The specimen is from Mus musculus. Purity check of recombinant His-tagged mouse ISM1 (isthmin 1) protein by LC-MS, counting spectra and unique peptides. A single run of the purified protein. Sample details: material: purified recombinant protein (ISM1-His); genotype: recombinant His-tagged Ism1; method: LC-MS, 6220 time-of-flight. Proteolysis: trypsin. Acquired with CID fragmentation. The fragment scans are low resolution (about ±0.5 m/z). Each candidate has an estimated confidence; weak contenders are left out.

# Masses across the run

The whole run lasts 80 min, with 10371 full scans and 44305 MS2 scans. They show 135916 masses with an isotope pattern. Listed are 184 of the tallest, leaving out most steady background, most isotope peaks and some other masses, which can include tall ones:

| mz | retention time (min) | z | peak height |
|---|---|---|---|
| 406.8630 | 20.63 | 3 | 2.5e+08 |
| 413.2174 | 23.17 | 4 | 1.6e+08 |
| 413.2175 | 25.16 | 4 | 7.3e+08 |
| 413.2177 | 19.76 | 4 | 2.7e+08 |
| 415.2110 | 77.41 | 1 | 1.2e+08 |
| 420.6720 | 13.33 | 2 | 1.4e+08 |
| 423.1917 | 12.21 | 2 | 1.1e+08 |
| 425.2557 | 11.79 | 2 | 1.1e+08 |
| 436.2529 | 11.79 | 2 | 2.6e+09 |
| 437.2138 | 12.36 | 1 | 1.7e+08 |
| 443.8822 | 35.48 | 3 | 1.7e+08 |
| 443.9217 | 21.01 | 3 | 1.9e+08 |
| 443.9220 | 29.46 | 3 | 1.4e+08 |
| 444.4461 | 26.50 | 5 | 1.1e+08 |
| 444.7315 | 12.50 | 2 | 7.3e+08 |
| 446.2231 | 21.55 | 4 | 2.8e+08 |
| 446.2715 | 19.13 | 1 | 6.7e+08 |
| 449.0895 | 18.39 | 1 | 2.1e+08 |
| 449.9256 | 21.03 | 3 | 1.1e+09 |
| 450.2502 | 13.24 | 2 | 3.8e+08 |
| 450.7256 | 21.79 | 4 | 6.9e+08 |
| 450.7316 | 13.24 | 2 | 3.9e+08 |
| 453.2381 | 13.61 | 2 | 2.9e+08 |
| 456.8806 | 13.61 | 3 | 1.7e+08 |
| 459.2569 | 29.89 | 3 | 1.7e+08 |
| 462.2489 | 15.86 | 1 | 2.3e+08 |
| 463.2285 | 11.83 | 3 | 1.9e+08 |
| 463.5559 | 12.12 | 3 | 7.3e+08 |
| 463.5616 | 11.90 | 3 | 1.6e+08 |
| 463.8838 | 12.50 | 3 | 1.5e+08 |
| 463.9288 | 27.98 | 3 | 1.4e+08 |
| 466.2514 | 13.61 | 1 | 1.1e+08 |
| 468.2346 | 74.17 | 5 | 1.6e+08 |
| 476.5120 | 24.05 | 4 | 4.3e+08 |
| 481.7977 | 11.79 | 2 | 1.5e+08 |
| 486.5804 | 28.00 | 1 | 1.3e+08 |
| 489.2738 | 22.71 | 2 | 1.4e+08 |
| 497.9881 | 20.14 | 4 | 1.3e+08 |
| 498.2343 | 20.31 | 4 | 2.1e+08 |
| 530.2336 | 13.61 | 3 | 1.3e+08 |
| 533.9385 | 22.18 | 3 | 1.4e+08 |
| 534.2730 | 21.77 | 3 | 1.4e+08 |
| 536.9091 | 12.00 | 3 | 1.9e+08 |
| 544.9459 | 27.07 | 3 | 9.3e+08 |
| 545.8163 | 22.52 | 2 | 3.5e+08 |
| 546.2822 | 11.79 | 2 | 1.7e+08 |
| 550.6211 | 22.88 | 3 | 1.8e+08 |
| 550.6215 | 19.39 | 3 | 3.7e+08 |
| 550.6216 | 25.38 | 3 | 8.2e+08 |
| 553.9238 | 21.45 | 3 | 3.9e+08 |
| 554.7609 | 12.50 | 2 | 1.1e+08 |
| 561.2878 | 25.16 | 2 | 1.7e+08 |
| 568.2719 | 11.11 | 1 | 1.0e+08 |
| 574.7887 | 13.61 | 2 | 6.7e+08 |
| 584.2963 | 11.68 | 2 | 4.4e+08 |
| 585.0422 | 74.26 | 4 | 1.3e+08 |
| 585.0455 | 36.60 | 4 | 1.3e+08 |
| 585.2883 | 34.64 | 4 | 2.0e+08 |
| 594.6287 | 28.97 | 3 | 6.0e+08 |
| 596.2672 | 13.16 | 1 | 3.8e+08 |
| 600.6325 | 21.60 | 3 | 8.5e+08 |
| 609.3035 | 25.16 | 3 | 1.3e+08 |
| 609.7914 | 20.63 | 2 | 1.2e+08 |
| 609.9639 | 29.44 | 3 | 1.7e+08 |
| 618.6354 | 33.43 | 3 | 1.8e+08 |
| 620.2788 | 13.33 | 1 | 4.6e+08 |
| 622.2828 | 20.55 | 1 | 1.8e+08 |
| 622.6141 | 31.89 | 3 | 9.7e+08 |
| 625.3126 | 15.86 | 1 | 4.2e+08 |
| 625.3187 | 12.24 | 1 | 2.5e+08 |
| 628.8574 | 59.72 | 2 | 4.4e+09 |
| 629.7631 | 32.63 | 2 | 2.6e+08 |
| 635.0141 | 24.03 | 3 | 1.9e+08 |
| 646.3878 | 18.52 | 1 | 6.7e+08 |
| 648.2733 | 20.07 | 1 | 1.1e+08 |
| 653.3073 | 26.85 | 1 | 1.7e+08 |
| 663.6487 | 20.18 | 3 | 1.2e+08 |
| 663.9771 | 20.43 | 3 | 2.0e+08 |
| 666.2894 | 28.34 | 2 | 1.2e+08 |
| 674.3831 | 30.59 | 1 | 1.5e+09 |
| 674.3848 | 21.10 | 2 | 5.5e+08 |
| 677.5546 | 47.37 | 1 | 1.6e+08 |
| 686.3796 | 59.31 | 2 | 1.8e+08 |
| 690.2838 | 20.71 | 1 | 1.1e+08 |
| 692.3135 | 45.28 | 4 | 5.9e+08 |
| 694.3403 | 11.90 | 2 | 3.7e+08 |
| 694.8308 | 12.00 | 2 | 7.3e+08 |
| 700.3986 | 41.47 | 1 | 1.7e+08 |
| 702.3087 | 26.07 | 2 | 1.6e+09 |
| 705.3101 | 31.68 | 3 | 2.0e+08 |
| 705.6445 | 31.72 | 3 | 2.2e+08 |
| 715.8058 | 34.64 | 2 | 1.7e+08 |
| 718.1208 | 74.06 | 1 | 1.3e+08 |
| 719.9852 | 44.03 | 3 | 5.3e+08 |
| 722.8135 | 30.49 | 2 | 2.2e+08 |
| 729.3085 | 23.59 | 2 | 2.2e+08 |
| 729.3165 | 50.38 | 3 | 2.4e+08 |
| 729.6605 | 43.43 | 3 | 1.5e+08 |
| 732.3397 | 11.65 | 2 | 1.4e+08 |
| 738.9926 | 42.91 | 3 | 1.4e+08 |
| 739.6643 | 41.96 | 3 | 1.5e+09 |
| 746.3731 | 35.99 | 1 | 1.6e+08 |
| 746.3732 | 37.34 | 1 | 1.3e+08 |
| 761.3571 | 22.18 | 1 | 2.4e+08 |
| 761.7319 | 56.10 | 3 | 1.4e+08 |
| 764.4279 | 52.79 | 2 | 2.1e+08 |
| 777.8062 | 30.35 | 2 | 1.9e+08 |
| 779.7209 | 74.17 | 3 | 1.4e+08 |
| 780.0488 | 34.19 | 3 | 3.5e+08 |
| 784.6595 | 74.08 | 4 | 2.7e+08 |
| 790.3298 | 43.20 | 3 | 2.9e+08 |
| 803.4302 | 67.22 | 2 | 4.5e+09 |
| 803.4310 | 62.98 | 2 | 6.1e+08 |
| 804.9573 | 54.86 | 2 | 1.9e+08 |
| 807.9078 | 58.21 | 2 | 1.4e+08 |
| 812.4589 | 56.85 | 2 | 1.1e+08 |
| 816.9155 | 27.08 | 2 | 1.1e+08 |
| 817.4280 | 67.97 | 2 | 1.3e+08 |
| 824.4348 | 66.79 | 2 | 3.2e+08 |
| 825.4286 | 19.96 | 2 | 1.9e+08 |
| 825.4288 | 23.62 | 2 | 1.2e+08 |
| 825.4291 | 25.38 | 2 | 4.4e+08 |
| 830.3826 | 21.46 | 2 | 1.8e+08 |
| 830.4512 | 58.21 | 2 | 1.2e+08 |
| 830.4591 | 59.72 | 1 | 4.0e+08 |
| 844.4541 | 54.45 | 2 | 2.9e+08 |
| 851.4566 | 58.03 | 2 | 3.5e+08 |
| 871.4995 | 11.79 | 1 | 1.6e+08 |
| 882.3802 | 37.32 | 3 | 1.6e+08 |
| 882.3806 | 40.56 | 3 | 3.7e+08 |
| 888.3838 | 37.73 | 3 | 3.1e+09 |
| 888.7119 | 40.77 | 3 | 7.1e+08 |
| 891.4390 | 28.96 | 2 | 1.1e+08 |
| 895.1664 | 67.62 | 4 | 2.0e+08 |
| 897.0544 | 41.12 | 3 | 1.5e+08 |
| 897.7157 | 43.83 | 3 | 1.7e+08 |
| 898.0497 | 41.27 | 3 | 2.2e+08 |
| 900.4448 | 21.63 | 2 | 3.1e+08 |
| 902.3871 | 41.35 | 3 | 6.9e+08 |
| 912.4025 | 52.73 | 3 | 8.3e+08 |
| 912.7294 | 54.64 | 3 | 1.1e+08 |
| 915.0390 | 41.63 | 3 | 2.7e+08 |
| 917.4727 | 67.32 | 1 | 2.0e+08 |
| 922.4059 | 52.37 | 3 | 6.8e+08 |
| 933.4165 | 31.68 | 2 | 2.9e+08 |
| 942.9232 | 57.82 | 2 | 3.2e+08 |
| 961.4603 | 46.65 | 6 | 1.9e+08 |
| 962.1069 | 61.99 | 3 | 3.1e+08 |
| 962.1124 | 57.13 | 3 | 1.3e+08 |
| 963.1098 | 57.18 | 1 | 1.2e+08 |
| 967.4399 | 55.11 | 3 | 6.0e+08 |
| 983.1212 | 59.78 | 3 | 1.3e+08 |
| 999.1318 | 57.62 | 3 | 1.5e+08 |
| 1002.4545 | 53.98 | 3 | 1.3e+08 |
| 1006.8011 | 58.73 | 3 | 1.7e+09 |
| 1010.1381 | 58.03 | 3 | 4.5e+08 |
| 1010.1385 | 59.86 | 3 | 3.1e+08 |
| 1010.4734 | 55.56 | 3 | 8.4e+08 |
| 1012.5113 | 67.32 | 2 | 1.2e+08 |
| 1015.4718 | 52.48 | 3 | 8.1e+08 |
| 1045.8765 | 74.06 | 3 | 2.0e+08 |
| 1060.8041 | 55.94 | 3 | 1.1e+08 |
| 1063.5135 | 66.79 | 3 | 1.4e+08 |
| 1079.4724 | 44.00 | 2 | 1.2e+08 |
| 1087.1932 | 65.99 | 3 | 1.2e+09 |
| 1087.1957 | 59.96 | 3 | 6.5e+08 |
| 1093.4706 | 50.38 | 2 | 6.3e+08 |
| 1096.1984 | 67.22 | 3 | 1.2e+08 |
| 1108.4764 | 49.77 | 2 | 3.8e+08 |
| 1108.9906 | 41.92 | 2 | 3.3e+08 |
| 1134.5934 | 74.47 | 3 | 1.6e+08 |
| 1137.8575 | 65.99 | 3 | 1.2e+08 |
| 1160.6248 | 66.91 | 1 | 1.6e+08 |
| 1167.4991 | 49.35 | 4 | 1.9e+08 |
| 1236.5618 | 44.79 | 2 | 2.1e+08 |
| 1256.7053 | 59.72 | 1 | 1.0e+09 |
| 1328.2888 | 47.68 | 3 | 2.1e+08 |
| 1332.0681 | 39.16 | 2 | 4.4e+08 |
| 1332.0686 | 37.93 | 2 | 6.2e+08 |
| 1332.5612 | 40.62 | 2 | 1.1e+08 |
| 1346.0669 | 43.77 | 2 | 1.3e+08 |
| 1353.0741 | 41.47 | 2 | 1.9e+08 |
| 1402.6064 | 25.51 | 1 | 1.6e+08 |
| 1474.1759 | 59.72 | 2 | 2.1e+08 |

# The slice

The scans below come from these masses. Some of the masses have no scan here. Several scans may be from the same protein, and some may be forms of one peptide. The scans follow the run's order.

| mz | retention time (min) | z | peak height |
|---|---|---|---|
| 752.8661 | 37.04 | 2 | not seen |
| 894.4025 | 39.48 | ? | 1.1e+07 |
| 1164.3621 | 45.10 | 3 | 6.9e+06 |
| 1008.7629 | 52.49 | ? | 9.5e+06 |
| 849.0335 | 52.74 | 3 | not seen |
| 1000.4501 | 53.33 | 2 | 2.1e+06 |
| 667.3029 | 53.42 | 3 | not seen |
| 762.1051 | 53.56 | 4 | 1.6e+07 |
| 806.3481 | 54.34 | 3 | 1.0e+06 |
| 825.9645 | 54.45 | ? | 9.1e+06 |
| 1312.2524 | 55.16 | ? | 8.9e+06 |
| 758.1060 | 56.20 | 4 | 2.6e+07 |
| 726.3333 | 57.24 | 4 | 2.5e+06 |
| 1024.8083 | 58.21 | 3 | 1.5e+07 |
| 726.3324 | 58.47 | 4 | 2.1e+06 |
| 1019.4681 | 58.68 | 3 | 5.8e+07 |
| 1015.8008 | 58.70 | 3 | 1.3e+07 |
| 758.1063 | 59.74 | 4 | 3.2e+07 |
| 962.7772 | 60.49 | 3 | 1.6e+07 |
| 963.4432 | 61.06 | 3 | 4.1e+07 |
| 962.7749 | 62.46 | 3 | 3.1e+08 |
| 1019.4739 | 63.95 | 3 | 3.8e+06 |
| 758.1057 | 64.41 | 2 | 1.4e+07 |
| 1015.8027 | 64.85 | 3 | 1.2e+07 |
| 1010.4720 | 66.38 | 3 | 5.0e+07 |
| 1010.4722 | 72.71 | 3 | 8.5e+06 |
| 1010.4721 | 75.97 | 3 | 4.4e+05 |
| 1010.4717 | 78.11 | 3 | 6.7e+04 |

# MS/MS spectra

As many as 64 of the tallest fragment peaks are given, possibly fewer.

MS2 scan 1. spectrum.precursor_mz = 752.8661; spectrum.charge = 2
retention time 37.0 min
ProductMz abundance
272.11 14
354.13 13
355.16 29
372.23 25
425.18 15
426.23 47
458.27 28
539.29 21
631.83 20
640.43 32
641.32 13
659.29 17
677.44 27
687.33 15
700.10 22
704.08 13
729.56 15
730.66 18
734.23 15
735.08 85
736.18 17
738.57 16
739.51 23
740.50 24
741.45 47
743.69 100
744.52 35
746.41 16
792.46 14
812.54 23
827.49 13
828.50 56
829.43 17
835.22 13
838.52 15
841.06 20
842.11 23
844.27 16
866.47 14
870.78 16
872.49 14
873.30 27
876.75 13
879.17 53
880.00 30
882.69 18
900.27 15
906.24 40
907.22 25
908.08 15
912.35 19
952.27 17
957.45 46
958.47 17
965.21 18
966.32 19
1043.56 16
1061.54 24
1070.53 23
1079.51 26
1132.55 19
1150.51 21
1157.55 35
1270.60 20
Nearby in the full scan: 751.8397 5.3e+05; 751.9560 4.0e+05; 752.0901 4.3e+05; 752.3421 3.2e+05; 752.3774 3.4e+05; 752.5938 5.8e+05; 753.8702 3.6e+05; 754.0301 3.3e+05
Assignment: SM[Oxidation]LSLESTTLAAQH
Assignment confidence: near certain, 99%
Annotated peaks:
743.69 → precursor-H2O^2
828.50 → y8
741.45 → y7
426.23 → y4
957.45 → y9
1157.55 → y11
640.43 → y6
355.16 → y3
677.44 → b6
1079.51 → b10
1061.54 → b10-H2O
1070.53 → y10
539.29 → y5
1150.51 → b11
1270.60 → y12
966.32 → b9
1132.55 → b11-H2O
958.47 → y9 M+1
829.43 → y8 M+1
659.29 → b6-H2O
746.41 → b7-H2O
641.32 → y6 M+1

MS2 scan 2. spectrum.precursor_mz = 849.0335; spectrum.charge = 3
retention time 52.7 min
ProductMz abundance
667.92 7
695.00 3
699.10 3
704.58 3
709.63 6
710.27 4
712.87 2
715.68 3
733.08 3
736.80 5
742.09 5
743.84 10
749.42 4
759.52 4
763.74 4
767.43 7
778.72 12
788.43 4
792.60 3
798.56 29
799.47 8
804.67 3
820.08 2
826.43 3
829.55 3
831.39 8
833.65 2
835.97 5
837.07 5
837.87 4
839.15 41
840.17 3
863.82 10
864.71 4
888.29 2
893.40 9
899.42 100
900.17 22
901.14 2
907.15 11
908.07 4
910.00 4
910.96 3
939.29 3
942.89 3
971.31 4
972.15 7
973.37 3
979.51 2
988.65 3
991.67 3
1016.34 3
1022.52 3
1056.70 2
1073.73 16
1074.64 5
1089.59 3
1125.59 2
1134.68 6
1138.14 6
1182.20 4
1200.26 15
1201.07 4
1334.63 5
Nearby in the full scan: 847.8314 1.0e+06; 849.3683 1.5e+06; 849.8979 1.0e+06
Assignment: SMLSLESTTLAAQHC[+71.0371]C[+71.0371]YGDNMQ
Assignment confidence: toss-up, 45%
Next best: other, toss-up, 55%
Annotated peaks:
899.42 → y15^2
798.56 → y13^2
1200.26 → b21^2
831.39 → b8-H2O

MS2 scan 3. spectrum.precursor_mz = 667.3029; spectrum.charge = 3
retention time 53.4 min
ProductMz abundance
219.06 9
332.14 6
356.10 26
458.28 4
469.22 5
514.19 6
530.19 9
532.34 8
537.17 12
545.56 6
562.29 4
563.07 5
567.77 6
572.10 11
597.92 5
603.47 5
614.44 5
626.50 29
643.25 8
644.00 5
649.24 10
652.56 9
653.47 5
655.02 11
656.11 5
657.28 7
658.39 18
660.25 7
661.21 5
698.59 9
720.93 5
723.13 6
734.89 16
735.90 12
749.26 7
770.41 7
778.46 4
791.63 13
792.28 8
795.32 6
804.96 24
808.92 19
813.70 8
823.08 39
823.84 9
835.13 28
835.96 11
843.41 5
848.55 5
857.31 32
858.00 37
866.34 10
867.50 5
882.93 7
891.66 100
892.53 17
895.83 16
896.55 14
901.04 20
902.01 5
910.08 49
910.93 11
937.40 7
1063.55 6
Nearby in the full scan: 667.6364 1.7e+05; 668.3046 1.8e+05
Assignment: SMLSLESTTLAAQHC[+71.0371]C[+71.0371]Y
Assignment confidence: very likely, 90%
Annotated peaks:
891.66 → y15^2
910.08 → b16^2
823.08 → b15^2
835.13 → y14^2
356.10 → y2
901.04 → b16-H2O^2
658.39 → b13-H2O^2
734.89 → y12^2
791.63 → y13^2
649.24 → y4-H2O
866.34 → y6
219.06 → b2
530.19 → y3
643.25 → b6-H2O
532.34 → b5 or b10^2
937.40 → y7
795.32 → y5
1063.55 → b10
332.14 → b3
514.19 → b5-H2O
469.22 → y7^2
603.47 → b12^2
867.50 → y6 M+1

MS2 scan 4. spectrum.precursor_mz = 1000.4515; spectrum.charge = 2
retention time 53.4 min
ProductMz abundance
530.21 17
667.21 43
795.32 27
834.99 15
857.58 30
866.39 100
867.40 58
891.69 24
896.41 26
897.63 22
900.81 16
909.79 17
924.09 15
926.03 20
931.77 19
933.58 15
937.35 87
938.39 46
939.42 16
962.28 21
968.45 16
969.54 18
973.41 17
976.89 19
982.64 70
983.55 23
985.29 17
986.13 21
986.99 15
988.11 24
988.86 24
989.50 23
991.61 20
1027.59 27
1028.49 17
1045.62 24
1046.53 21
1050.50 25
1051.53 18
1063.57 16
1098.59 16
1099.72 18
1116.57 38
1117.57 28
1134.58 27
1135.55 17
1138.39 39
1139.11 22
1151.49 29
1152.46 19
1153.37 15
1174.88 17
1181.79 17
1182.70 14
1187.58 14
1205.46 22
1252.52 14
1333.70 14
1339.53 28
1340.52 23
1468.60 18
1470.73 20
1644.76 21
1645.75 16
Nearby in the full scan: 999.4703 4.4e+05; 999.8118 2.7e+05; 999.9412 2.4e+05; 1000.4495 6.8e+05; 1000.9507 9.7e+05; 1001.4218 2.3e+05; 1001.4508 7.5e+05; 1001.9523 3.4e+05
The same neutral mass as scan 3, at another charge and at about the same time. Shared peaks include that scan's b10, y3, y5, y6, y7, y14^2 and y15^2.
Assignment: SMLSLESTTLAAQHC[+71.0371]C[+71.0371]Y
Assignment confidence: very likely, 90%
Annotated peaks:
866.39 → y6
937.35 → y7
867.40 → y6 M+1
938.39 → y7 M+1
667.21 → y4
1116.57 → b11-H2O
1151.49 → y9
1339.53 → y11
1117.57 → b11-H2O M+1
795.32 → y5
1134.58 → b11
1050.50 → y8
1045.62 → b10-H2O
891.69 → y15^2
1340.52 → y11 M+1
1205.46 → b12
1644.76 → b15
1470.73 → b14
991.61 → precursor-H2O^2
1152.46 → y9 M+1
1051.53 → y8 M+1
1468.60 → y12
530.21 → y3
1135.55 → b11 M+1
1063.57 → b10
1645.75 → b15 M+1
834.99 → y14^2
1333.70 → b13
1187.58 → b12-H2O
1252.52 → y10

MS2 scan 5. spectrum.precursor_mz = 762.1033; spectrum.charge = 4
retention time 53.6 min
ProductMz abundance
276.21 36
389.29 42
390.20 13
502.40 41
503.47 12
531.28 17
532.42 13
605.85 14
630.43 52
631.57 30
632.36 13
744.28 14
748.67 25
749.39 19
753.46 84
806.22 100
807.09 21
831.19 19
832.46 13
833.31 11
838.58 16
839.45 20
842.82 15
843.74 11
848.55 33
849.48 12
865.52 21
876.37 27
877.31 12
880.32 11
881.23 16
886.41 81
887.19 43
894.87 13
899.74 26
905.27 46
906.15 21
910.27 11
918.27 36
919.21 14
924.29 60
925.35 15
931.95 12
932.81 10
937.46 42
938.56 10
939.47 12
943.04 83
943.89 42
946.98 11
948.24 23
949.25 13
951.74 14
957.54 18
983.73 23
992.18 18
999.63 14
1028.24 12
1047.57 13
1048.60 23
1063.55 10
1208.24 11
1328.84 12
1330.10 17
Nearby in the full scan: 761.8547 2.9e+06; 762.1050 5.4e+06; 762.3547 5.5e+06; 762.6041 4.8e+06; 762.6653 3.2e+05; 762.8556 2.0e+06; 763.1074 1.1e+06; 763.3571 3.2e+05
Assignment: SM[+15.9949]LSLESTTLAAQHC[+71.0371]C[+71.0371]YGDNMQLITR via the M+1 peak
Assignment confidence: toss-up, 45%
Next best: SM[+15.9949]LSLESTTLAAQ[+0.9840]HC[+71.0371]C[+71.0371]YGDNMQLITR, long shot, 15%; SM[+15.9949]LSLESTTLAAQHC[+71.0371]C[+71.0371]YGDN[+0.9840]MQLITR, long shot, 5%; other, long shot, 35%
Annotated peaks under the best match:
630.43 → y5
937.46 → y24^3
389.29 → y3
502.40 → y4
918.27 → b16^2
276.21 → y2
848.55 → y13^2
948.24 → y15^2
983.73 → y16^2
865.52 → b8
839.45 → y13-H2O^2
831.19 → b15^2
605.85 → y10^2
999.63 → b17^2
1047.57 → y9
390.20 → y3 M+1
1028.24 → b18^2
1328.84 → b23^2
503.47 → y4 M+1
1208.24 → b21^2

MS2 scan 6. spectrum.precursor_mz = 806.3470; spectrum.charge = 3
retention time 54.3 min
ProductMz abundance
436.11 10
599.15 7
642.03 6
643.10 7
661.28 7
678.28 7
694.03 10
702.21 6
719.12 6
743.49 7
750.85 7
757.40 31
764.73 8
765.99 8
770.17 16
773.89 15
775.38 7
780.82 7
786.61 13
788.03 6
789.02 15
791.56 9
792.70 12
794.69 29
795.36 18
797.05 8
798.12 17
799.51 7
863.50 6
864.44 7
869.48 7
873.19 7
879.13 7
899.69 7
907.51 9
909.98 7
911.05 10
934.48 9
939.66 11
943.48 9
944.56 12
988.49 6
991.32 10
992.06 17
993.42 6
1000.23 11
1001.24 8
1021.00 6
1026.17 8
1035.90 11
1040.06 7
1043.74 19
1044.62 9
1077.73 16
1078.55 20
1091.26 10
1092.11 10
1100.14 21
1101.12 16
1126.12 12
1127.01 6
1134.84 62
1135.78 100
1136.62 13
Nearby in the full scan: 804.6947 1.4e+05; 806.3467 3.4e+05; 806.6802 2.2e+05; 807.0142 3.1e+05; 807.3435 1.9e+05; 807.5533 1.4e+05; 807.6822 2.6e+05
Relative to scan 3, the neutral mass is about 417.13 Da heavier. Recurring here: scan 3's b16^2. Shifted by that mass, divided by the ion's charge: that scan's y12^2 to 943.48 (y16^2 here), y13^2 to 1000.23 (y17^2 here), y14^2 to 1043.74 (y18^2 here), y15^2 to 1100.14 (y19^2 here).
Assignment: SMLSLESTTLAAQHC[+71.0371]C[+71.0371]YGDNM
Assignment confidence: likely, 65%
Next best: other, long shot, 35%
Annotated peaks:
1134.84 → b20^2
1100.14 → y19^2
1043.74 → y18^2
1077.73 → b19^2
1000.23 → y17^2
436.11 → y4
943.48 → y16^2
879.13 → y15^2
661.28 → b6
909.98 → b16^2
599.15 → y5

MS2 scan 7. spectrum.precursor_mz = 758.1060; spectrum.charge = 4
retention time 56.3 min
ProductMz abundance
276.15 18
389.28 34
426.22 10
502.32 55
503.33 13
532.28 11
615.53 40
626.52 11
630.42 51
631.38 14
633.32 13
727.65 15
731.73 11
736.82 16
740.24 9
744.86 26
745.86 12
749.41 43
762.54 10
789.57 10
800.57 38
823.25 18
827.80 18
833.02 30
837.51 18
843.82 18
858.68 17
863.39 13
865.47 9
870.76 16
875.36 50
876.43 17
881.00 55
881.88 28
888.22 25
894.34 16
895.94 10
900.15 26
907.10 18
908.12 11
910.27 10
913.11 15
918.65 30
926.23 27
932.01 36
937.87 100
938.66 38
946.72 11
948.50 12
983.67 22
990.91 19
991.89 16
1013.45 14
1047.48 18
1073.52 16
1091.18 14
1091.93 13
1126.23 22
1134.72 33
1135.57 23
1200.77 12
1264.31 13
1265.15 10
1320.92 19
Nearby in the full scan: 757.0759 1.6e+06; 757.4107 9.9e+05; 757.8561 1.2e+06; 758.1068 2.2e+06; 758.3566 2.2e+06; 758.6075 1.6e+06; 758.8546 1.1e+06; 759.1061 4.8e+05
Assignment: SMLSLESTTLAAQ[+0.9840]HC[+71.0371]C[+71.0371]YGDNMQLITR
Assignment confidence: toss-up, 50%
Next best: SMLSLESTTLAAQHC[+71.0371]C[+71.0371]YGDNMQLITR via the M+1 peak, long shot, 35%; other, long shot, 15%
Annotated peaks under the best match:
937.87 → y24^3
502.32 → y4
630.42 → y5
875.36 → y7
389.28 → y3
1134.72 → b11
1135.57 → b11 M+1
1126.23 → b20-H2O^2
276.15 → y2
1047.48 → y9
876.43 → y7 M+1
736.82 → b14^2
913.11 → y14^2
631.38 → y5 M+1
1091.18 → y18^2
503.33 → y4 M+1
1200.77 → b21^2
948.50 → y15^2
532.28 → b5

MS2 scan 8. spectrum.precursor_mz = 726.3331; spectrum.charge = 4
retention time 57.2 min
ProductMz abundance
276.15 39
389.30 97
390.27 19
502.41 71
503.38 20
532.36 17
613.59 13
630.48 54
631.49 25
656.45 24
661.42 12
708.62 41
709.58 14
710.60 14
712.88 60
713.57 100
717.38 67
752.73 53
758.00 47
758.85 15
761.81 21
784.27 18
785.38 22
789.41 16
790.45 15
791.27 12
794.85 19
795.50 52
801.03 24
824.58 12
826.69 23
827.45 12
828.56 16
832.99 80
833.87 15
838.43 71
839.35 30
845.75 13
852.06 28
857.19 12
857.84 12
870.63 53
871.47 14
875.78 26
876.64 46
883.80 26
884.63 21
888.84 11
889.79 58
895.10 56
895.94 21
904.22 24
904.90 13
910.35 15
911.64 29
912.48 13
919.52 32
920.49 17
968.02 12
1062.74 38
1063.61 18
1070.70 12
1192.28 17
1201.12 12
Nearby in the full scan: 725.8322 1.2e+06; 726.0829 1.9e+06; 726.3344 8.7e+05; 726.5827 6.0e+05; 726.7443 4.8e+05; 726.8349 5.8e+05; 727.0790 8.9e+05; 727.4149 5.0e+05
Assignment: SMLSLESTTLAAQHCCYGDNM[+15.9949]QLITR
Assignment confidence: likely, 80%
Next best: SMLSLESTTLAAQH[+15.9949]CCYGDNMQLITR, long shot, 5%; other, long shot, 15%
Annotated peaks under the best match:
389.30 → y3
502.41 → y4
630.48 → y5
276.15 → y2
911.64 → b17-H2O^2 or y16-H2O^2
631.49 → y5 M+1
503.38 → y4 M+1
390.27 → y3 M+1
1192.28 → b22-H2O^2
532.36 → b5
1201.12 → b22^2
661.42 → b6

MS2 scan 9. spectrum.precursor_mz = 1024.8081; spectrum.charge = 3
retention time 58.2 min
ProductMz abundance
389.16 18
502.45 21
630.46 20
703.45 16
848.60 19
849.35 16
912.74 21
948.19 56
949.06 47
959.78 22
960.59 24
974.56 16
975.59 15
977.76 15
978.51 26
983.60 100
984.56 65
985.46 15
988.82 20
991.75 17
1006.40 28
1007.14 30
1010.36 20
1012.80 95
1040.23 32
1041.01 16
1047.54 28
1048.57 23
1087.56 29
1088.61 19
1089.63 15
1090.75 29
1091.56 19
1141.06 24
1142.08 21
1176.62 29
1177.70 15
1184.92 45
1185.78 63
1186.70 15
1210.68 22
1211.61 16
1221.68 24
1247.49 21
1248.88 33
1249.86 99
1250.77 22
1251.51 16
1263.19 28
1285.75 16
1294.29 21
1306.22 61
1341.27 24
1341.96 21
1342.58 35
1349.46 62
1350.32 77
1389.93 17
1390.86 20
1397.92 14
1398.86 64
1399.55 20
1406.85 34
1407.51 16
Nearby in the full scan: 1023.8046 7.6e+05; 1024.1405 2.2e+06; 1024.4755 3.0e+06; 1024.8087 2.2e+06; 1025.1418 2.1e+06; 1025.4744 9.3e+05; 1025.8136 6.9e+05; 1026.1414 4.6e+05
Assignment: [+27.9949]-SM[+15.9949]LSLESTTLAAQHC[+71.0371]C[+71.0371]YGDNMQLITR
Assignment confidence: long shot, 30%
Next best: other, likely, 70%
Annotated peaks:
983.60 → y16^2
1398.86 → b24^2
1349.46 → y23^2
948.19 → y15^2
1184.92 → y20^2
1342.58 → b23^2
1248.88 → y21^2
1040.23 → y17^2
1090.75 → y18^2 or b19-H2O^2
1047.54 → y9
1141.06 → y19^2
1048.57 → y9 M+1
1210.68 → y10
502.45 → y4
912.74 → y14^2
630.46 → y5
848.60 → y13^2
389.16 → y3
1211.61 → y10 M+1

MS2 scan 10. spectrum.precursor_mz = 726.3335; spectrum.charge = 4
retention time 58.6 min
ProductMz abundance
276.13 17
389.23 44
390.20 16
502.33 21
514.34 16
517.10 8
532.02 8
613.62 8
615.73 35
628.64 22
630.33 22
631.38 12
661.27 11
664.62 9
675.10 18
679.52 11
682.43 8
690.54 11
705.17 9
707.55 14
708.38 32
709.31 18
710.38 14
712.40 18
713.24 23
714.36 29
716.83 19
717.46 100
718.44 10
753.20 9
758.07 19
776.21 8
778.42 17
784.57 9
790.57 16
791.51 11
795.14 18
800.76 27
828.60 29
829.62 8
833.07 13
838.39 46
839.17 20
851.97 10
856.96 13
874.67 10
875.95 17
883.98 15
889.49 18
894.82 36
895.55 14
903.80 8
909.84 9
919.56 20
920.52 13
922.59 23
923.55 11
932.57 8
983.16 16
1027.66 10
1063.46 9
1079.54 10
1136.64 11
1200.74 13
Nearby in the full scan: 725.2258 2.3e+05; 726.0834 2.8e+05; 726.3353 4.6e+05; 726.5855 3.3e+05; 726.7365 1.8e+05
Assignment: SMLSLESTTLAAQHCCYGDNM[+15.9949]QLITR
Assignment confidence: very likely, 90%
Annotated peaks:
389.23 → y3
630.33 → y5
502.33 → y4
716.83 → y12^2
276.13 → y2
514.34 → b5-H2O
390.20 → y3 M+1
631.38 → y5 M+1
661.27 → b6
1027.66 → y18^2
1063.46 → y9 or b10
776.21 → y13-H2O^2

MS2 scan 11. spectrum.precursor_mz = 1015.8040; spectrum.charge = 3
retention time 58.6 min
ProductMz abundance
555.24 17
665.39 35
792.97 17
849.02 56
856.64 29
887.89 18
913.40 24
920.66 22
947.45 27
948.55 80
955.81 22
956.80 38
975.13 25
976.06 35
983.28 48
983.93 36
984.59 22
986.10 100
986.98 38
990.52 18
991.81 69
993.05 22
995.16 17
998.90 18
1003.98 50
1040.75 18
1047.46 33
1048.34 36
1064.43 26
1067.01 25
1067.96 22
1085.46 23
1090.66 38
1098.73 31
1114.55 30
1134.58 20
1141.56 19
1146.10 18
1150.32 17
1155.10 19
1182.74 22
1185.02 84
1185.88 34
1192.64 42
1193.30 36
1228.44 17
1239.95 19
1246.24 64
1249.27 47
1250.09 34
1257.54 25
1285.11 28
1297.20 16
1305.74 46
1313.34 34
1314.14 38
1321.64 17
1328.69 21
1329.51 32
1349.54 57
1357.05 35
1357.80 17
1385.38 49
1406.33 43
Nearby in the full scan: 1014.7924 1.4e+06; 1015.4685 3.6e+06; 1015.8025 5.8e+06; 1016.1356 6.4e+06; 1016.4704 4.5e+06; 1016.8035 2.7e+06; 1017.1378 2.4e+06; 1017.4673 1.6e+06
Assignment: SM[+15.9949]LSLESTTLAAQHC[+71.0371]C[+71.0371]YGDN[+0.9840]MQLITR
Assignment confidence: toss-up, 45%
Next best: SM[+15.9949]LSLESTTLAAQHC[+71.0371]C[+71.0371]YGDNMQ[+0.9840]LITR, long shot, 20%; SM[+15.9949]LSLESTTLAAQHC[+71.0371]C[+71.0371]YGDNMQLITR via the M+1 peak, long shot, 15%; other, long shot, 20%
Annotated peaks under the best match:
1185.02 → y20^2
948.55 → y15^2
1349.54 → b13 or y23^2
849.02 → y13^2
1385.38 → y11 or b24^2
1249.27 → y21^2
1406.33 → y24^2
983.93 → y16^2
1048.34 → y9
1329.51 → b23^2
1085.46 → b19^2
1141.56 → y19^2
990.52 → b17-H2O^2
1040.75 → y17^2
1150.32 → b11
1297.20 → y22-H2O^2

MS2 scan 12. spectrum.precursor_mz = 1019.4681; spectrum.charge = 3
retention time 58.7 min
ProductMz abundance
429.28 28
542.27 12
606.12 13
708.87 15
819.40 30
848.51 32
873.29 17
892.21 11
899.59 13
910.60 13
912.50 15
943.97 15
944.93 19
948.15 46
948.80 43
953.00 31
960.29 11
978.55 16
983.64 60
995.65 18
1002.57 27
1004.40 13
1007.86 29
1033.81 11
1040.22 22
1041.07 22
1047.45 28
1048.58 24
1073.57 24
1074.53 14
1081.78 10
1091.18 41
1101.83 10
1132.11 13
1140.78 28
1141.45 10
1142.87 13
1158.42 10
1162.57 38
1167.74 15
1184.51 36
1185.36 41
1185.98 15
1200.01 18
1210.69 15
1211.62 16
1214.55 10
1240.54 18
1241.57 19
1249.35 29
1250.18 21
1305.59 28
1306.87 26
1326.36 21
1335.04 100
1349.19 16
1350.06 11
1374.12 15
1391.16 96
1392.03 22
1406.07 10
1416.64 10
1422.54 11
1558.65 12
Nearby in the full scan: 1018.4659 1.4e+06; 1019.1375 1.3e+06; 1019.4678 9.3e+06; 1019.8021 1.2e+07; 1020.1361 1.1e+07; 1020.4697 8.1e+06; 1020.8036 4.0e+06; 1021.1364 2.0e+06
Assignment: [+27.9949]-SMLSLESTTLAAQHC[+71.0371]C[+71.0371]YGDNMQLITR
Assignment confidence: toss-up, 40%
Next best: other, toss-up, 60%
Annotated peaks:
1335.04 → b23^2
1391.16 → b24^2
983.64 → y16^2
948.15 → y15^2
1162.57 → b11
1184.51 → y20^2
848.51 → y13^2
1249.35 → y21^2
1047.45 → y9
1305.59 → y22^2
1040.22 → y17^2
1349.19 → y23^2
978.55 → b9
912.50 → y14^2
1210.69 → y10
542.27 → b5-H2O
1558.65 → y12
1033.81 → b18^2
960.29 → b9-H2O
1406.07 → y24^2
1141.45 → y19^2

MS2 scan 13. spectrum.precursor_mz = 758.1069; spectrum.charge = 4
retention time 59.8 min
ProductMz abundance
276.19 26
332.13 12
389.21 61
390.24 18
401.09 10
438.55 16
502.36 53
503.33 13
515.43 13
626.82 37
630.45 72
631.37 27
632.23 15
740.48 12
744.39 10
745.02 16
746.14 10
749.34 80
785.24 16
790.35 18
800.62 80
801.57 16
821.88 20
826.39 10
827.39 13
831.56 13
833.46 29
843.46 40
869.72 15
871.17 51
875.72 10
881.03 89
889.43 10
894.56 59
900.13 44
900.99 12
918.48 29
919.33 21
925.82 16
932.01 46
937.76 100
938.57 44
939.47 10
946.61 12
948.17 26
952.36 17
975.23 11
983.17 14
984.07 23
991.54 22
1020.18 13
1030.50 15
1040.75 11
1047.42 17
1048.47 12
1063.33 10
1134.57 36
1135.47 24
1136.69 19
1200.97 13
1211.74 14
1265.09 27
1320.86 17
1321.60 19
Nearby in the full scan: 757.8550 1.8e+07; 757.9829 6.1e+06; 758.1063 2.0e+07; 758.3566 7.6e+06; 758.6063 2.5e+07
Assignment: SMLSLESTTLAAQHC[+71.0371]C[+71.0371]YGDNMQLITR via the M+1 peak
Assignment confidence: very likely, 85%
Next best: other, long shot, 15%
Annotated peaks:
937.76 → y24^3
630.45 → y5
389.21 → y3
502.36 → y4
871.17 → y22^3
900.13 → y23^3
1134.57 → b11 or b20^2
631.37 → y5 M+1
948.17 → y15^2
276.19 → y2
991.54 → b17^2
390.24 → y3 M+1
790.35 → y20^3
1320.86 → b23^2
1047.42 → y9
1030.50 → y9-NH3
1020.18 → b18^2
503.33 → y4 M+1
332.13 → b3
1048.47 → y9 M+1
744.39 → y6-NH3

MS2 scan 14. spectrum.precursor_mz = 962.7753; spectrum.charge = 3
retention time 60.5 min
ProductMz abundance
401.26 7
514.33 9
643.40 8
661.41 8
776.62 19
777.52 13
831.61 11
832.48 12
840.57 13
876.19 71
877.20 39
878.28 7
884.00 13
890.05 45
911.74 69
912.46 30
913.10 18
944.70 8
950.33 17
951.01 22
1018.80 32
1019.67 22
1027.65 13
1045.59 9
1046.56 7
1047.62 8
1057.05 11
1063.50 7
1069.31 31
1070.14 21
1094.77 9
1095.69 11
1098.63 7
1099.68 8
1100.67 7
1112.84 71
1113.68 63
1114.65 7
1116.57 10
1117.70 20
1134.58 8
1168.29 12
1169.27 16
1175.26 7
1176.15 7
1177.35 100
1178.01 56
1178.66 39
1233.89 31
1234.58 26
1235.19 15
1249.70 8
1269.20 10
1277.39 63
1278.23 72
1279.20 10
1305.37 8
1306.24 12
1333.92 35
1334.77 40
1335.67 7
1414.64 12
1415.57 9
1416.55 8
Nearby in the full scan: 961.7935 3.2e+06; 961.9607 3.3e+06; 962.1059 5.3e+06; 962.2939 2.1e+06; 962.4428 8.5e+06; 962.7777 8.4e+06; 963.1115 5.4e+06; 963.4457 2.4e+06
Compared with scan 4, the neutral mass is about 886.42 Da heavier. Recurring here: scan 4's b11. Moved by the same mass, divided by the ion's charge: that scan's y14^2 to 1278.23 (y23^2 here), y15^2 to 1334.77 (y24^2 here).
Assignment: SMLSLESTTLAAQHCCYGDNMQLITR
Assignment confidence: very likely, 90%
Annotated peaks:
1278.23 → y23^2
1178.01 → y21^2
890.05 → y24^3
1334.77 → y24^2
912.46 → y16^2
1234.58 → y22^2
950.33 → b9
1169.27 → y21-H2O^2
832.48 → y14-H2O^2 or b8-NH3
1306.24 → b24^2
1116.57 → b11-H2O
1269.20 → y23-H2O^2
1045.59 → b10-H2O
514.33 → b5-H2O
1134.58 → b11
643.40 → b6-H2O
1047.62 → y9
1249.70 → b23^2
661.41 → b6
1046.56 → b10-H2O M+1
401.26 → b4-H2O

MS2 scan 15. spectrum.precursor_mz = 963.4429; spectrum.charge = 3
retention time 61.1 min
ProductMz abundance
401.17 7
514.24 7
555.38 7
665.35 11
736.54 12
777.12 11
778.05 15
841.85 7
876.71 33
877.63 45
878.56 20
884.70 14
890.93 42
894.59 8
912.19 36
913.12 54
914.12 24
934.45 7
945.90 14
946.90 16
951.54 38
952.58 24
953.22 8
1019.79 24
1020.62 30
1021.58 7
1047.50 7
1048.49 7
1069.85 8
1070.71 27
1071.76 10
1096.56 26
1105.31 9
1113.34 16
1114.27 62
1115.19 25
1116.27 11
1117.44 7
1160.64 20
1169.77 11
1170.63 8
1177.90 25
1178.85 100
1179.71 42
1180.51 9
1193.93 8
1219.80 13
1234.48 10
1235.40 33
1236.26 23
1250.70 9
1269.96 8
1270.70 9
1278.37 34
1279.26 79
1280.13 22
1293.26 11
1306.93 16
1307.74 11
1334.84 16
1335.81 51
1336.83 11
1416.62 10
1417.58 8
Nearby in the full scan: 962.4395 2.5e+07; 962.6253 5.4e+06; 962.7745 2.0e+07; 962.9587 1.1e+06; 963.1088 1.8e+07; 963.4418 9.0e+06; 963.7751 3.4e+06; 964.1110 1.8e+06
Relative to scan 3, this peptide measures about 888.42 Da heavier. Shifted by that mass, divided by the ion's charge: scan 3's y7^2 to 913.12 (y15^2 here), y12^2 to 1178.85 (y20^2 here), y13^2 to 1235.40 (y21^2 here), y14^2 to 1279.26 (y22^2 here), y15^2 to 1335.81 (y23^2 here).
Assignment: SMLSLESTTLAAQHC[+71.0371]C[+71.0371]YGDNM[+15.9949]QLIT
Assignment confidence: likely, 80%
Next best: other, long shot, 20%
Annotated peaks:
1178.85 → y20^2
1279.26 → y22^2
1114.27 → y19^2
913.12 → y15^2
1335.81 → y23^2
877.63 → y14^2
1235.40 → y21^2
1020.62 → y17^2
1070.71 → y9 or y18^2
401.17 → b4-H2O
514.24 → b5-H2O

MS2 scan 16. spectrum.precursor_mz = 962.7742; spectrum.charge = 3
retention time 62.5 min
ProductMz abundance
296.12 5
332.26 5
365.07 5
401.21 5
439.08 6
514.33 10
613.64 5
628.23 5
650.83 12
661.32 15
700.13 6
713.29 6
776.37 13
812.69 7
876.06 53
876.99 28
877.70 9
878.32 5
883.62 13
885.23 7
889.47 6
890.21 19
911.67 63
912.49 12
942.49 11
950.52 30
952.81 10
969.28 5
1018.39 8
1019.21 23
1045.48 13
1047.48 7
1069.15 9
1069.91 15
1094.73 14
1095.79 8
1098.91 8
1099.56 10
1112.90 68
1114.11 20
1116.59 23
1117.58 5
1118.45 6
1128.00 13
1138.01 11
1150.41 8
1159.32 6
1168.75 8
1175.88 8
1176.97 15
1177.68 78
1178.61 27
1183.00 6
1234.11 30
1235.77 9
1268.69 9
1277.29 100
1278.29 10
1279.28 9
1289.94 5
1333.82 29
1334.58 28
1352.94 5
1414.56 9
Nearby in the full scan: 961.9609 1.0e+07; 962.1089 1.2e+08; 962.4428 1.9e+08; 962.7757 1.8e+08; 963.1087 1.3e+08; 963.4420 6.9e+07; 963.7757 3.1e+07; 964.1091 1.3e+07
The same precursor as scan 14, but 2 min later. Recurring here: that scan's b6, b9, y9 and y24^3.
Assignment: SMLSLESTTLAAQHCCYGDNMQLITR
Assignment confidence: very likely, 90%
Annotated peaks:
1177.68 → a12 or y21^2
911.67 → b17-H2O^2
950.52 → b9
1333.82 → b13
1116.59 → b11-H2O
890.21 → y24^3
661.32 → b6
1069.91 → y19^2
1045.48 → b10-H2O
514.33 → b5-H2O
1047.48 → y9
1117.58 → b11-H2O M+1
401.21 → b4-H2O
969.28 → y17^2
332.26 → b3

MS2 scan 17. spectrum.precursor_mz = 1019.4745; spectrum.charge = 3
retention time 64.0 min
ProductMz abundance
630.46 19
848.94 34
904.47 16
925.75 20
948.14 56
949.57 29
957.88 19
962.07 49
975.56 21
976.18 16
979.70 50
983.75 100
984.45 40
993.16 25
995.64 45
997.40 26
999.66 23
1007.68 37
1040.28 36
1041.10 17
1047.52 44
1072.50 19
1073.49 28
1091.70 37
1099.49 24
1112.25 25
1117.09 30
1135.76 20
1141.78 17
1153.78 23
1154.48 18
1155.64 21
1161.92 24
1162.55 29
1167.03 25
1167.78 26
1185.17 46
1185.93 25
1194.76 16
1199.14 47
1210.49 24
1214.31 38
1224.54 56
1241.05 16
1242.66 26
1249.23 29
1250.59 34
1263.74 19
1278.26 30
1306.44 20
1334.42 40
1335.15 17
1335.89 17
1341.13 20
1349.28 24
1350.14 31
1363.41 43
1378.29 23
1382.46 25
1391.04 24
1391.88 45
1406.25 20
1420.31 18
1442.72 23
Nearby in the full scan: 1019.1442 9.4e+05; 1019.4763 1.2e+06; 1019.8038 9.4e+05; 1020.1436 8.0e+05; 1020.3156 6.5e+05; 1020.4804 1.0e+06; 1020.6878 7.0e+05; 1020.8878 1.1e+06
Assignment: [+27.9949]-SMLSLESTTLAAQHC[+71.0371]C[+71.0371]YGDNMQLITR
Assignment confidence: long shot, 25%
Next best: other, likely, 75%
Annotated peaks:
983.75 → y16^2
948.14 → y15^2
1047.52 → y9
1334.42 → b23^2
1214.31 → b21^2
1091.70 → b19^2 or b10
1040.28 → y17^2
1278.26 → b22^2
1249.23 → y21^2
1162.55 → b11
1073.49 → b10-H2O
1349.28 → y23^2
1391.04 → b24^2
1210.49 → y10
630.46 → y5

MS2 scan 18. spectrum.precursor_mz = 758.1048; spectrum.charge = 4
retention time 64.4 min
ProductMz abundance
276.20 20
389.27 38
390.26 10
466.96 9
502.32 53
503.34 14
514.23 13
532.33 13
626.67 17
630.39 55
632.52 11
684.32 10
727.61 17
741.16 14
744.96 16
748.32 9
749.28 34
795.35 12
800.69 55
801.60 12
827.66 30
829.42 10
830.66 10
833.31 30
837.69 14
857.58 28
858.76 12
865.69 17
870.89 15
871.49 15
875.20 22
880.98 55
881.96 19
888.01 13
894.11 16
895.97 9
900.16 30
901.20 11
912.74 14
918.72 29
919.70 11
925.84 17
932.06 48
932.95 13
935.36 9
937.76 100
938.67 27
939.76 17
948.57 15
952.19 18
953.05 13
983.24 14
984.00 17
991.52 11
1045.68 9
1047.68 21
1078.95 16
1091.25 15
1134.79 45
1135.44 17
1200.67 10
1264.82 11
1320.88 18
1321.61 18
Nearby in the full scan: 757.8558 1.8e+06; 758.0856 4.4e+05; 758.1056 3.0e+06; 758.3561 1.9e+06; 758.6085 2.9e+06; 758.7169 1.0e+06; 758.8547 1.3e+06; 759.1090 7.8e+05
Assignment: SMLSLESTTLAAQHC[+71.0371]C[+71.0371]YGDNMQLITR via the M+1 peak
Assignment confidence: toss-up, 55%
Next best: SMLSLESTTLAAQ[+0.9840]HC[+71.0371]C[+71.0371]YGDNMQLITR, long shot, 25%; SMLSLESTTLAAQHC[+71.0371]C[+71.0371]YGDN[+0.9840]MQLITR, long shot, 10%; other, long shot, 10%
Annotated peaks under the best match:
937.76 → y24^3
630.39 → y5
502.32 → y4
1134.79 → b20^2
389.27 → y3
900.16 → y23^3
1047.68 → y9
276.20 → y2
1320.88 → b23^2
912.74 → y14^2
503.34 → y4 M+1
532.33 → b5
991.52 → b17^2
390.26 → y3 M+1
748.32 → b7

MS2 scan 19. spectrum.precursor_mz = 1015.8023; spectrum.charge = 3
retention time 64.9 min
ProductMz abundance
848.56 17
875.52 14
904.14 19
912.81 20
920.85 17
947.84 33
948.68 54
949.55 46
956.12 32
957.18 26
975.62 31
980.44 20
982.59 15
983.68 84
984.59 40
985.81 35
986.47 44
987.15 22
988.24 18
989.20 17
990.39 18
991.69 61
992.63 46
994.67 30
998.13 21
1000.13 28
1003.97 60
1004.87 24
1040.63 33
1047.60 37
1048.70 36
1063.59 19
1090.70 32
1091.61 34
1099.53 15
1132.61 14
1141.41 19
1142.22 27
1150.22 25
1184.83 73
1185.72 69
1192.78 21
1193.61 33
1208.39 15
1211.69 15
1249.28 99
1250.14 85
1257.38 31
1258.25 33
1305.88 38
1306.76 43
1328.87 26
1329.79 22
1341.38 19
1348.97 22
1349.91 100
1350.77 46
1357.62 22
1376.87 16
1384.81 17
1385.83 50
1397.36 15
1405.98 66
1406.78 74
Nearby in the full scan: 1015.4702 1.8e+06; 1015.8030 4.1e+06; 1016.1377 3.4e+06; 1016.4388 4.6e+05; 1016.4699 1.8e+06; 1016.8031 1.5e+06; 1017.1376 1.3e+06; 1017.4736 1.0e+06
Assignment: SM[+15.9949]LSLESTTLAAQ[+0.9840]HC[+71.0371]C[+71.0371]YGDNMQLITR
Assignment confidence: toss-up, 45%
Next best: SM[+15.9949]LSLESTTLAAQHC[+71.0371]C[+71.0371]YGDNMQLITR via the M+1 peak, toss-up, 40%; other, long shot, 15%
Annotated peaks under the best match:
1349.91 → y23^2
948.68 → y15^2
1385.83 → b24^2
1047.60 → y9
1040.63 → y17^2
1000.13 → b17^2
912.81 → y14^2
1141.41 → y19^2
990.39 → y8
848.56 → y13^2
1384.81 → y11
1208.39 → b21^2
875.52 → y7
1132.61 → b11-H2O or y19-H2O^2

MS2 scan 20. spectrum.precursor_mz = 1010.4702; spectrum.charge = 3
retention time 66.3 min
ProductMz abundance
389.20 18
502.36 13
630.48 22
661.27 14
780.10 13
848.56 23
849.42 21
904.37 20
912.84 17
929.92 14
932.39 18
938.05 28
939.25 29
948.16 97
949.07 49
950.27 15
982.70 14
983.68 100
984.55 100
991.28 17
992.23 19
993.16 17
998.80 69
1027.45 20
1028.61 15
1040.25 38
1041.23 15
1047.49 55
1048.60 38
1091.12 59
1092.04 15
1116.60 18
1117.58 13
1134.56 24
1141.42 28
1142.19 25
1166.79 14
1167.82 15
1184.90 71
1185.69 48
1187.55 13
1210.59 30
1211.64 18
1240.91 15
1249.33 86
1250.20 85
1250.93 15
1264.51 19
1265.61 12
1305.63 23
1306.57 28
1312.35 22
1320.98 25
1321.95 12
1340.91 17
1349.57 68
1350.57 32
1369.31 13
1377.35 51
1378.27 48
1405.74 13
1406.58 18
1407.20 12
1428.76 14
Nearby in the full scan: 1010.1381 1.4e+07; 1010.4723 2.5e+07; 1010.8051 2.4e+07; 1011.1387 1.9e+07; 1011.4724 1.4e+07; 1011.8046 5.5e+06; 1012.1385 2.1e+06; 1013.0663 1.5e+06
Against scan 14, the neutral mass is about 143.08 Da heavier. The peaks in common include scan 14's b6 and b11. Moved by the same mass, divided by the ion's charge: scan 14's b23^2 to 1320.98, b24^2 to 1377.35, y16^2 to 983.68, y21^2 to 1249.33, y22^2 to 1306.57.
Assignment: SMLSLESTTLAAQHC[+71.0371]C[+71.0371]YGDN[+0.9840]MQLITR
Assignment confidence: toss-up, 55%
Next best: SMLSLESTTLAAQ[+0.9840]HC[+71.0371]C[+71.0371]YGDNMQLITR, long shot, 25%; other, long shot, 20%
Annotated peaks under the best match:
983.68 → y16^2
948.16 → y15^2
1249.33 → y21^2
1184.90 → y20^2
1349.57 → y23^2
1091.12 → y18^2
1377.35 → b24^2
1040.25 → y17^2
1306.57 → y22^2
938.05 → y24^3
1141.42 → y19^2
1320.98 → b23^2
1134.56 → b11
630.48 → y5
1264.51 → b22^2
389.20 → y3
1116.60 → b11-H2O
1406.58 → y24^2
991.28 → y8 or b17^2
912.84 → y14^2
661.27 → b6
502.36 → y4
1187.55 → b12-H2O
1117.58 → b11-H2O M+1

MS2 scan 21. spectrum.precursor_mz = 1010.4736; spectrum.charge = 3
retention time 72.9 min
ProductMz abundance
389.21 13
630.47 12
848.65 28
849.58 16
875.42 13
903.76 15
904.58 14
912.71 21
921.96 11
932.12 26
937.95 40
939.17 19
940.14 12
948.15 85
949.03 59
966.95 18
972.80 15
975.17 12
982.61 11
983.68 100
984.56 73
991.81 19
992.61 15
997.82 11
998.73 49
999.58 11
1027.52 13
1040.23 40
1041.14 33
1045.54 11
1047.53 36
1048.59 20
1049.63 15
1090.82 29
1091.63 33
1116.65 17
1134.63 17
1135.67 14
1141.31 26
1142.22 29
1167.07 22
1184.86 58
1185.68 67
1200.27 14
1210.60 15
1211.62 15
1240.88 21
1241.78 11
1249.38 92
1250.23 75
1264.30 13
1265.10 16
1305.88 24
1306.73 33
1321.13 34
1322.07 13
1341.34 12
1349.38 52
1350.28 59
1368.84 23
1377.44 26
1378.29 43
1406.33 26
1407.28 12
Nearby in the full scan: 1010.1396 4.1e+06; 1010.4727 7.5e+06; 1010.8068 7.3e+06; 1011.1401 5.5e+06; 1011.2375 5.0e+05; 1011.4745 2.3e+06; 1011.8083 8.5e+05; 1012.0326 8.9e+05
Assignment: SMLSLESTTLAAQHC[+71.0371]C[+71.0371]YGDNMQLITR via the M+1 peak
Assignment confidence: likely, 65%
Next best: SMLSLESTTLAAQ[+0.9840]HC[+71.0371]C[+71.0371]YGDNMQLITR, long shot, 20%; other, long shot, 15%
Annotated peaks under the best match:
983.68 → y16^2
1249.38 → y21^2
948.15 → y15^2
1184.86 → y20^2
1349.38 → y23^2
1040.23 → y17^2
1047.53 → y9
1090.82 → y18^2
848.65 → y13^2
1377.44 → b24^2
1141.31 → y19^2
1305.88 → y22^2
912.71 → y14^2
1048.59 → y9 M+1
991.81 → b17^2
1116.65 → b11-H2O
1134.63 → b11 or b20^2
1210.60 → y10
1200.27 → b21^2
1264.30 → b22^2
875.42 → y7
389.21 → y3
630.47 → y5
1045.54 → b10-H2O
982.61 → b17-H2O^2

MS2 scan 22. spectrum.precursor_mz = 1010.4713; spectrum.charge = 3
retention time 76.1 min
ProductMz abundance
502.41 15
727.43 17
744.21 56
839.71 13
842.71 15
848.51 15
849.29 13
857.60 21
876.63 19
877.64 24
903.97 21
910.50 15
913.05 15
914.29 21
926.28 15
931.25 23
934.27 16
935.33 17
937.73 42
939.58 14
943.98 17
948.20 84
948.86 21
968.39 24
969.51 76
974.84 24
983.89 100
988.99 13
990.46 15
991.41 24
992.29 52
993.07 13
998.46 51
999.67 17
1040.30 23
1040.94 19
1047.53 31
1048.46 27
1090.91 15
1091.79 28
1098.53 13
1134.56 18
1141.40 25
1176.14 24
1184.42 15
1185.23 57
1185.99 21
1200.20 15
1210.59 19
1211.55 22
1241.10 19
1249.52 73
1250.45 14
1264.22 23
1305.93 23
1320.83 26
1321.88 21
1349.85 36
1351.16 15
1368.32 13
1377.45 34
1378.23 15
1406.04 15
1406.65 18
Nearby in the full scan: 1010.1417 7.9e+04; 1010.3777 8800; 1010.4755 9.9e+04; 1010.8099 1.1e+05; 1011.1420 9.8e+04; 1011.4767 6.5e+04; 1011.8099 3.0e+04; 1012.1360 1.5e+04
Assignment: SMLSLESTTLAAQ[+0.9840]HC[+71.0371]C[+71.0371]YGDNMQLITR
Assignment confidence: toss-up, 40%
Next best: SMLSLESTTLAAQHC[+71.0371]C[+71.0371]YGDN[+0.9840]MQLITR, long shot, 30%; SMLSLESTTLAAQHC[+71.0371]C[+71.0371]YGDNMQ[+0.9840]LITR, long shot, 15%; other, long shot, 15%
Annotated peaks under the best match:
983.89 → y16^2
948.20 → y15^2
1249.52 → y21^2
1185.23 → y20^2
992.29 → b17^2
937.73 → y24^3
1349.85 → y23^2
1377.45 → b24^2
1047.53 → y9
1048.46 → y9 M+1
1141.40 → y19^2
1040.94 → y17^2
1210.59 → y10
1134.56 → b11
1406.65 → y24^2
913.05 → y14^2
990.46 → y8
848.51 → y13^2
910.50 → b16^2
502.41 → y4
1090.91 → y18^2

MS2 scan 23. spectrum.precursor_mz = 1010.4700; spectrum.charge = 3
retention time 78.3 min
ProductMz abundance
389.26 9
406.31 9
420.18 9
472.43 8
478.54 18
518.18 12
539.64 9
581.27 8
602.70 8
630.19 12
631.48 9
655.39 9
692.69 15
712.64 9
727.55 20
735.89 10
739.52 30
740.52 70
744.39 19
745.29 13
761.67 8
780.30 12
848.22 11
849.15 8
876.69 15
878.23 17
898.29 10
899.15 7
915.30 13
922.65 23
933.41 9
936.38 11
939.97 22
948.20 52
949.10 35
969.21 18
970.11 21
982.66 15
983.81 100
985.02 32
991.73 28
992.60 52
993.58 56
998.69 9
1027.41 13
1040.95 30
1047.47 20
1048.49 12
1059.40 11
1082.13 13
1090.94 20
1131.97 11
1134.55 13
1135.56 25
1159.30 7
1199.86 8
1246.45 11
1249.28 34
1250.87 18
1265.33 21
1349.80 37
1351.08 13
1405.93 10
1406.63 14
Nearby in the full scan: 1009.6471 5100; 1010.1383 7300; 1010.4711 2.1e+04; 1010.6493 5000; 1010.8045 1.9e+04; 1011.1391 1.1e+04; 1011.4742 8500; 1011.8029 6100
Assignment: SMLSLESTTLAAQHC[+71.0371]C[+71.0371]YGDN[+0.9840]MQLITR
Assignment confidence: toss-up, 50%
Next best: SMLSLESTTLAAQHC[+71.0371]C[+71.0371]YGDNMQ[+0.9840]LITR, long shot, 35%; other, long shot, 15%
Annotated peaks under the best match:
983.81 → y16^2
948.20 → y15^2
1349.80 → y23^2
1249.28 → y21^2
1040.95 → y17^2
991.73 → b17^2 or y8
1090.94 → y18^2
744.39 → y6-NH3
982.66 → b17-H2O^2
876.69 → y7
1406.63 → y24^2
1134.55 → b11
780.30 → y12^2
630.19 → y5
735.89 → b14^2
389.26 → y3
761.67 → y19^3 or y6

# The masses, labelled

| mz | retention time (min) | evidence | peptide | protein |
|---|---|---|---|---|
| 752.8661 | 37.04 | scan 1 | SM[Oxidation]LSLESTTLAAQH | Ism1 |
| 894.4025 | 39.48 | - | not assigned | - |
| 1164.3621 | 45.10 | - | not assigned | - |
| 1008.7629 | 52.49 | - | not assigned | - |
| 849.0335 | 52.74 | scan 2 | SMLSLESTTLAAQHC[+71.0371]C[+71.0371]YGDNMQ (only a guess) | Ism1, if the peptide is right |
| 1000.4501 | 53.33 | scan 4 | SMLSLESTTLAAQHC[+71.0371]C[+71.0371]Y | Ism1 |
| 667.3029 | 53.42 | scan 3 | SMLSLESTTLAAQHC[+71.0371]C[+71.0371]Y | Ism1 |
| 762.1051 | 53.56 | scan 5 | SM[+15.9949]LSLESTTLAAQHC[+71.0371]C[+71.0371]YGDNMQLITR via the M+1 peak (only a guess) | Ism1, if the peptide is right |
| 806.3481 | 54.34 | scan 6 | SMLSLESTTLAAQHC[+71.0371]C[+71.0371]YGDNM (uncertain) | Ism1, if the peptide is right |
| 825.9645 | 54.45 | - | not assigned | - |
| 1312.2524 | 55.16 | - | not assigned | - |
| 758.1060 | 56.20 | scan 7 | SMLSLESTTLAAQ[+0.9840]HC[+71.0371]C[+71.0371]YGDNMQLITR (uncertain) | Ism1 |
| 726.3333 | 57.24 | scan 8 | SMLSLESTTLAAQHCCYGDNM[+15.9949]QLITR (site uncertain) | Ism1 |
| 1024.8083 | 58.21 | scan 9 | [+27.9949]-SM[+15.9949]LSLESTTLAAQHC[+71.0371]C[+71.0371]YGDNMQLITR (only a guess) | Ism1, if the peptide is right |
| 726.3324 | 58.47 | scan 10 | SMLSLESTTLAAQHCCYGDNM[+15.9949]QLITR | Ism1 |
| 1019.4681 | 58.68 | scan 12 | [+27.9949]-SMLSLESTTLAAQHC[+71.0371]C[+71.0371]YGDNMQLITR (only a guess) | Ism1, if the peptide is right |
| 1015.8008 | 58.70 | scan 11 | SM[+15.9949]LSLESTTLAAQHC[+71.0371]C[+71.0371]YGDN[+0.9840]MQLITR (only a guess) | Ism1, if the peptide is right |
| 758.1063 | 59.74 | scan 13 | SMLSLESTTLAAQHC[+71.0371]C[+71.0371]YGDNMQLITR via the M+1 peak | Ism1 |
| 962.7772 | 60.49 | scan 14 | SMLSLESTTLAAQHCCYGDNMQLITR | Ism1 |
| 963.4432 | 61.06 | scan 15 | SMLSLESTTLAAQHC[+71.0371]C[+71.0371]YGDNM[+15.9949]QLIT (uncertain) | Ism1, if the peptide is right |
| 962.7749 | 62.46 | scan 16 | SMLSLESTTLAAQHCCYGDNMQLITR | Ism1 |
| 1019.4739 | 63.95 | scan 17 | [+27.9949]-SMLSLESTTLAAQHC[+71.0371]C[+71.0371]YGDNMQLITR (only a guess) | Ism1, if the peptide is right |
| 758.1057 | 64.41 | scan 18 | SMLSLESTTLAAQHC[+71.0371]C[+71.0371]YGDNMQLITR via the M+1 peak (modification uncertain) | Ism1 |
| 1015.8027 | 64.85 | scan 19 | SM[+15.9949]LSLESTTLAAQ[+0.9840]HC[+71.0371]C[+71.0371]YGDNMQLITR (modification uncertain) | Ism1 |
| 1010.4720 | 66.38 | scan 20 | SMLSLESTTLAAQHC[+71.0371]C[+71.0371]YGDN[+0.9840]MQLITR (uncertain) | Ism1, if the peptide is right |
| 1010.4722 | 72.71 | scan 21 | SMLSLESTTLAAQHC[+71.0371]C[+71.0371]YGDNMQLITR via the M+1 peak (modification uncertain) | Ism1 |
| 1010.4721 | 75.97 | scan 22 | SMLSLESTTLAAQ[+0.9840]HC[+71.0371]C[+71.0371]YGDNMQLITR (site uncertain) | Ism1 |
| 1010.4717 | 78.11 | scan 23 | SMLSLESTTLAAQHC[+71.0371]C[+71.0371]YGDN[+0.9840]MQLITR (only a guess) | Ism1, if the peptide is right |

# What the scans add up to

- Scans 1, 3, 4, 7, 8, 10, 13, 14, 16, 18, 19, 21 and 22: 3 peptides of Isthmin-1 (Ism1, A2ATD1). These scans cover residues 361-386 of its 454 residues. Scans 2, 5, 6, 9, 11, 12, 15, 17, 20 and 23 may belong here too.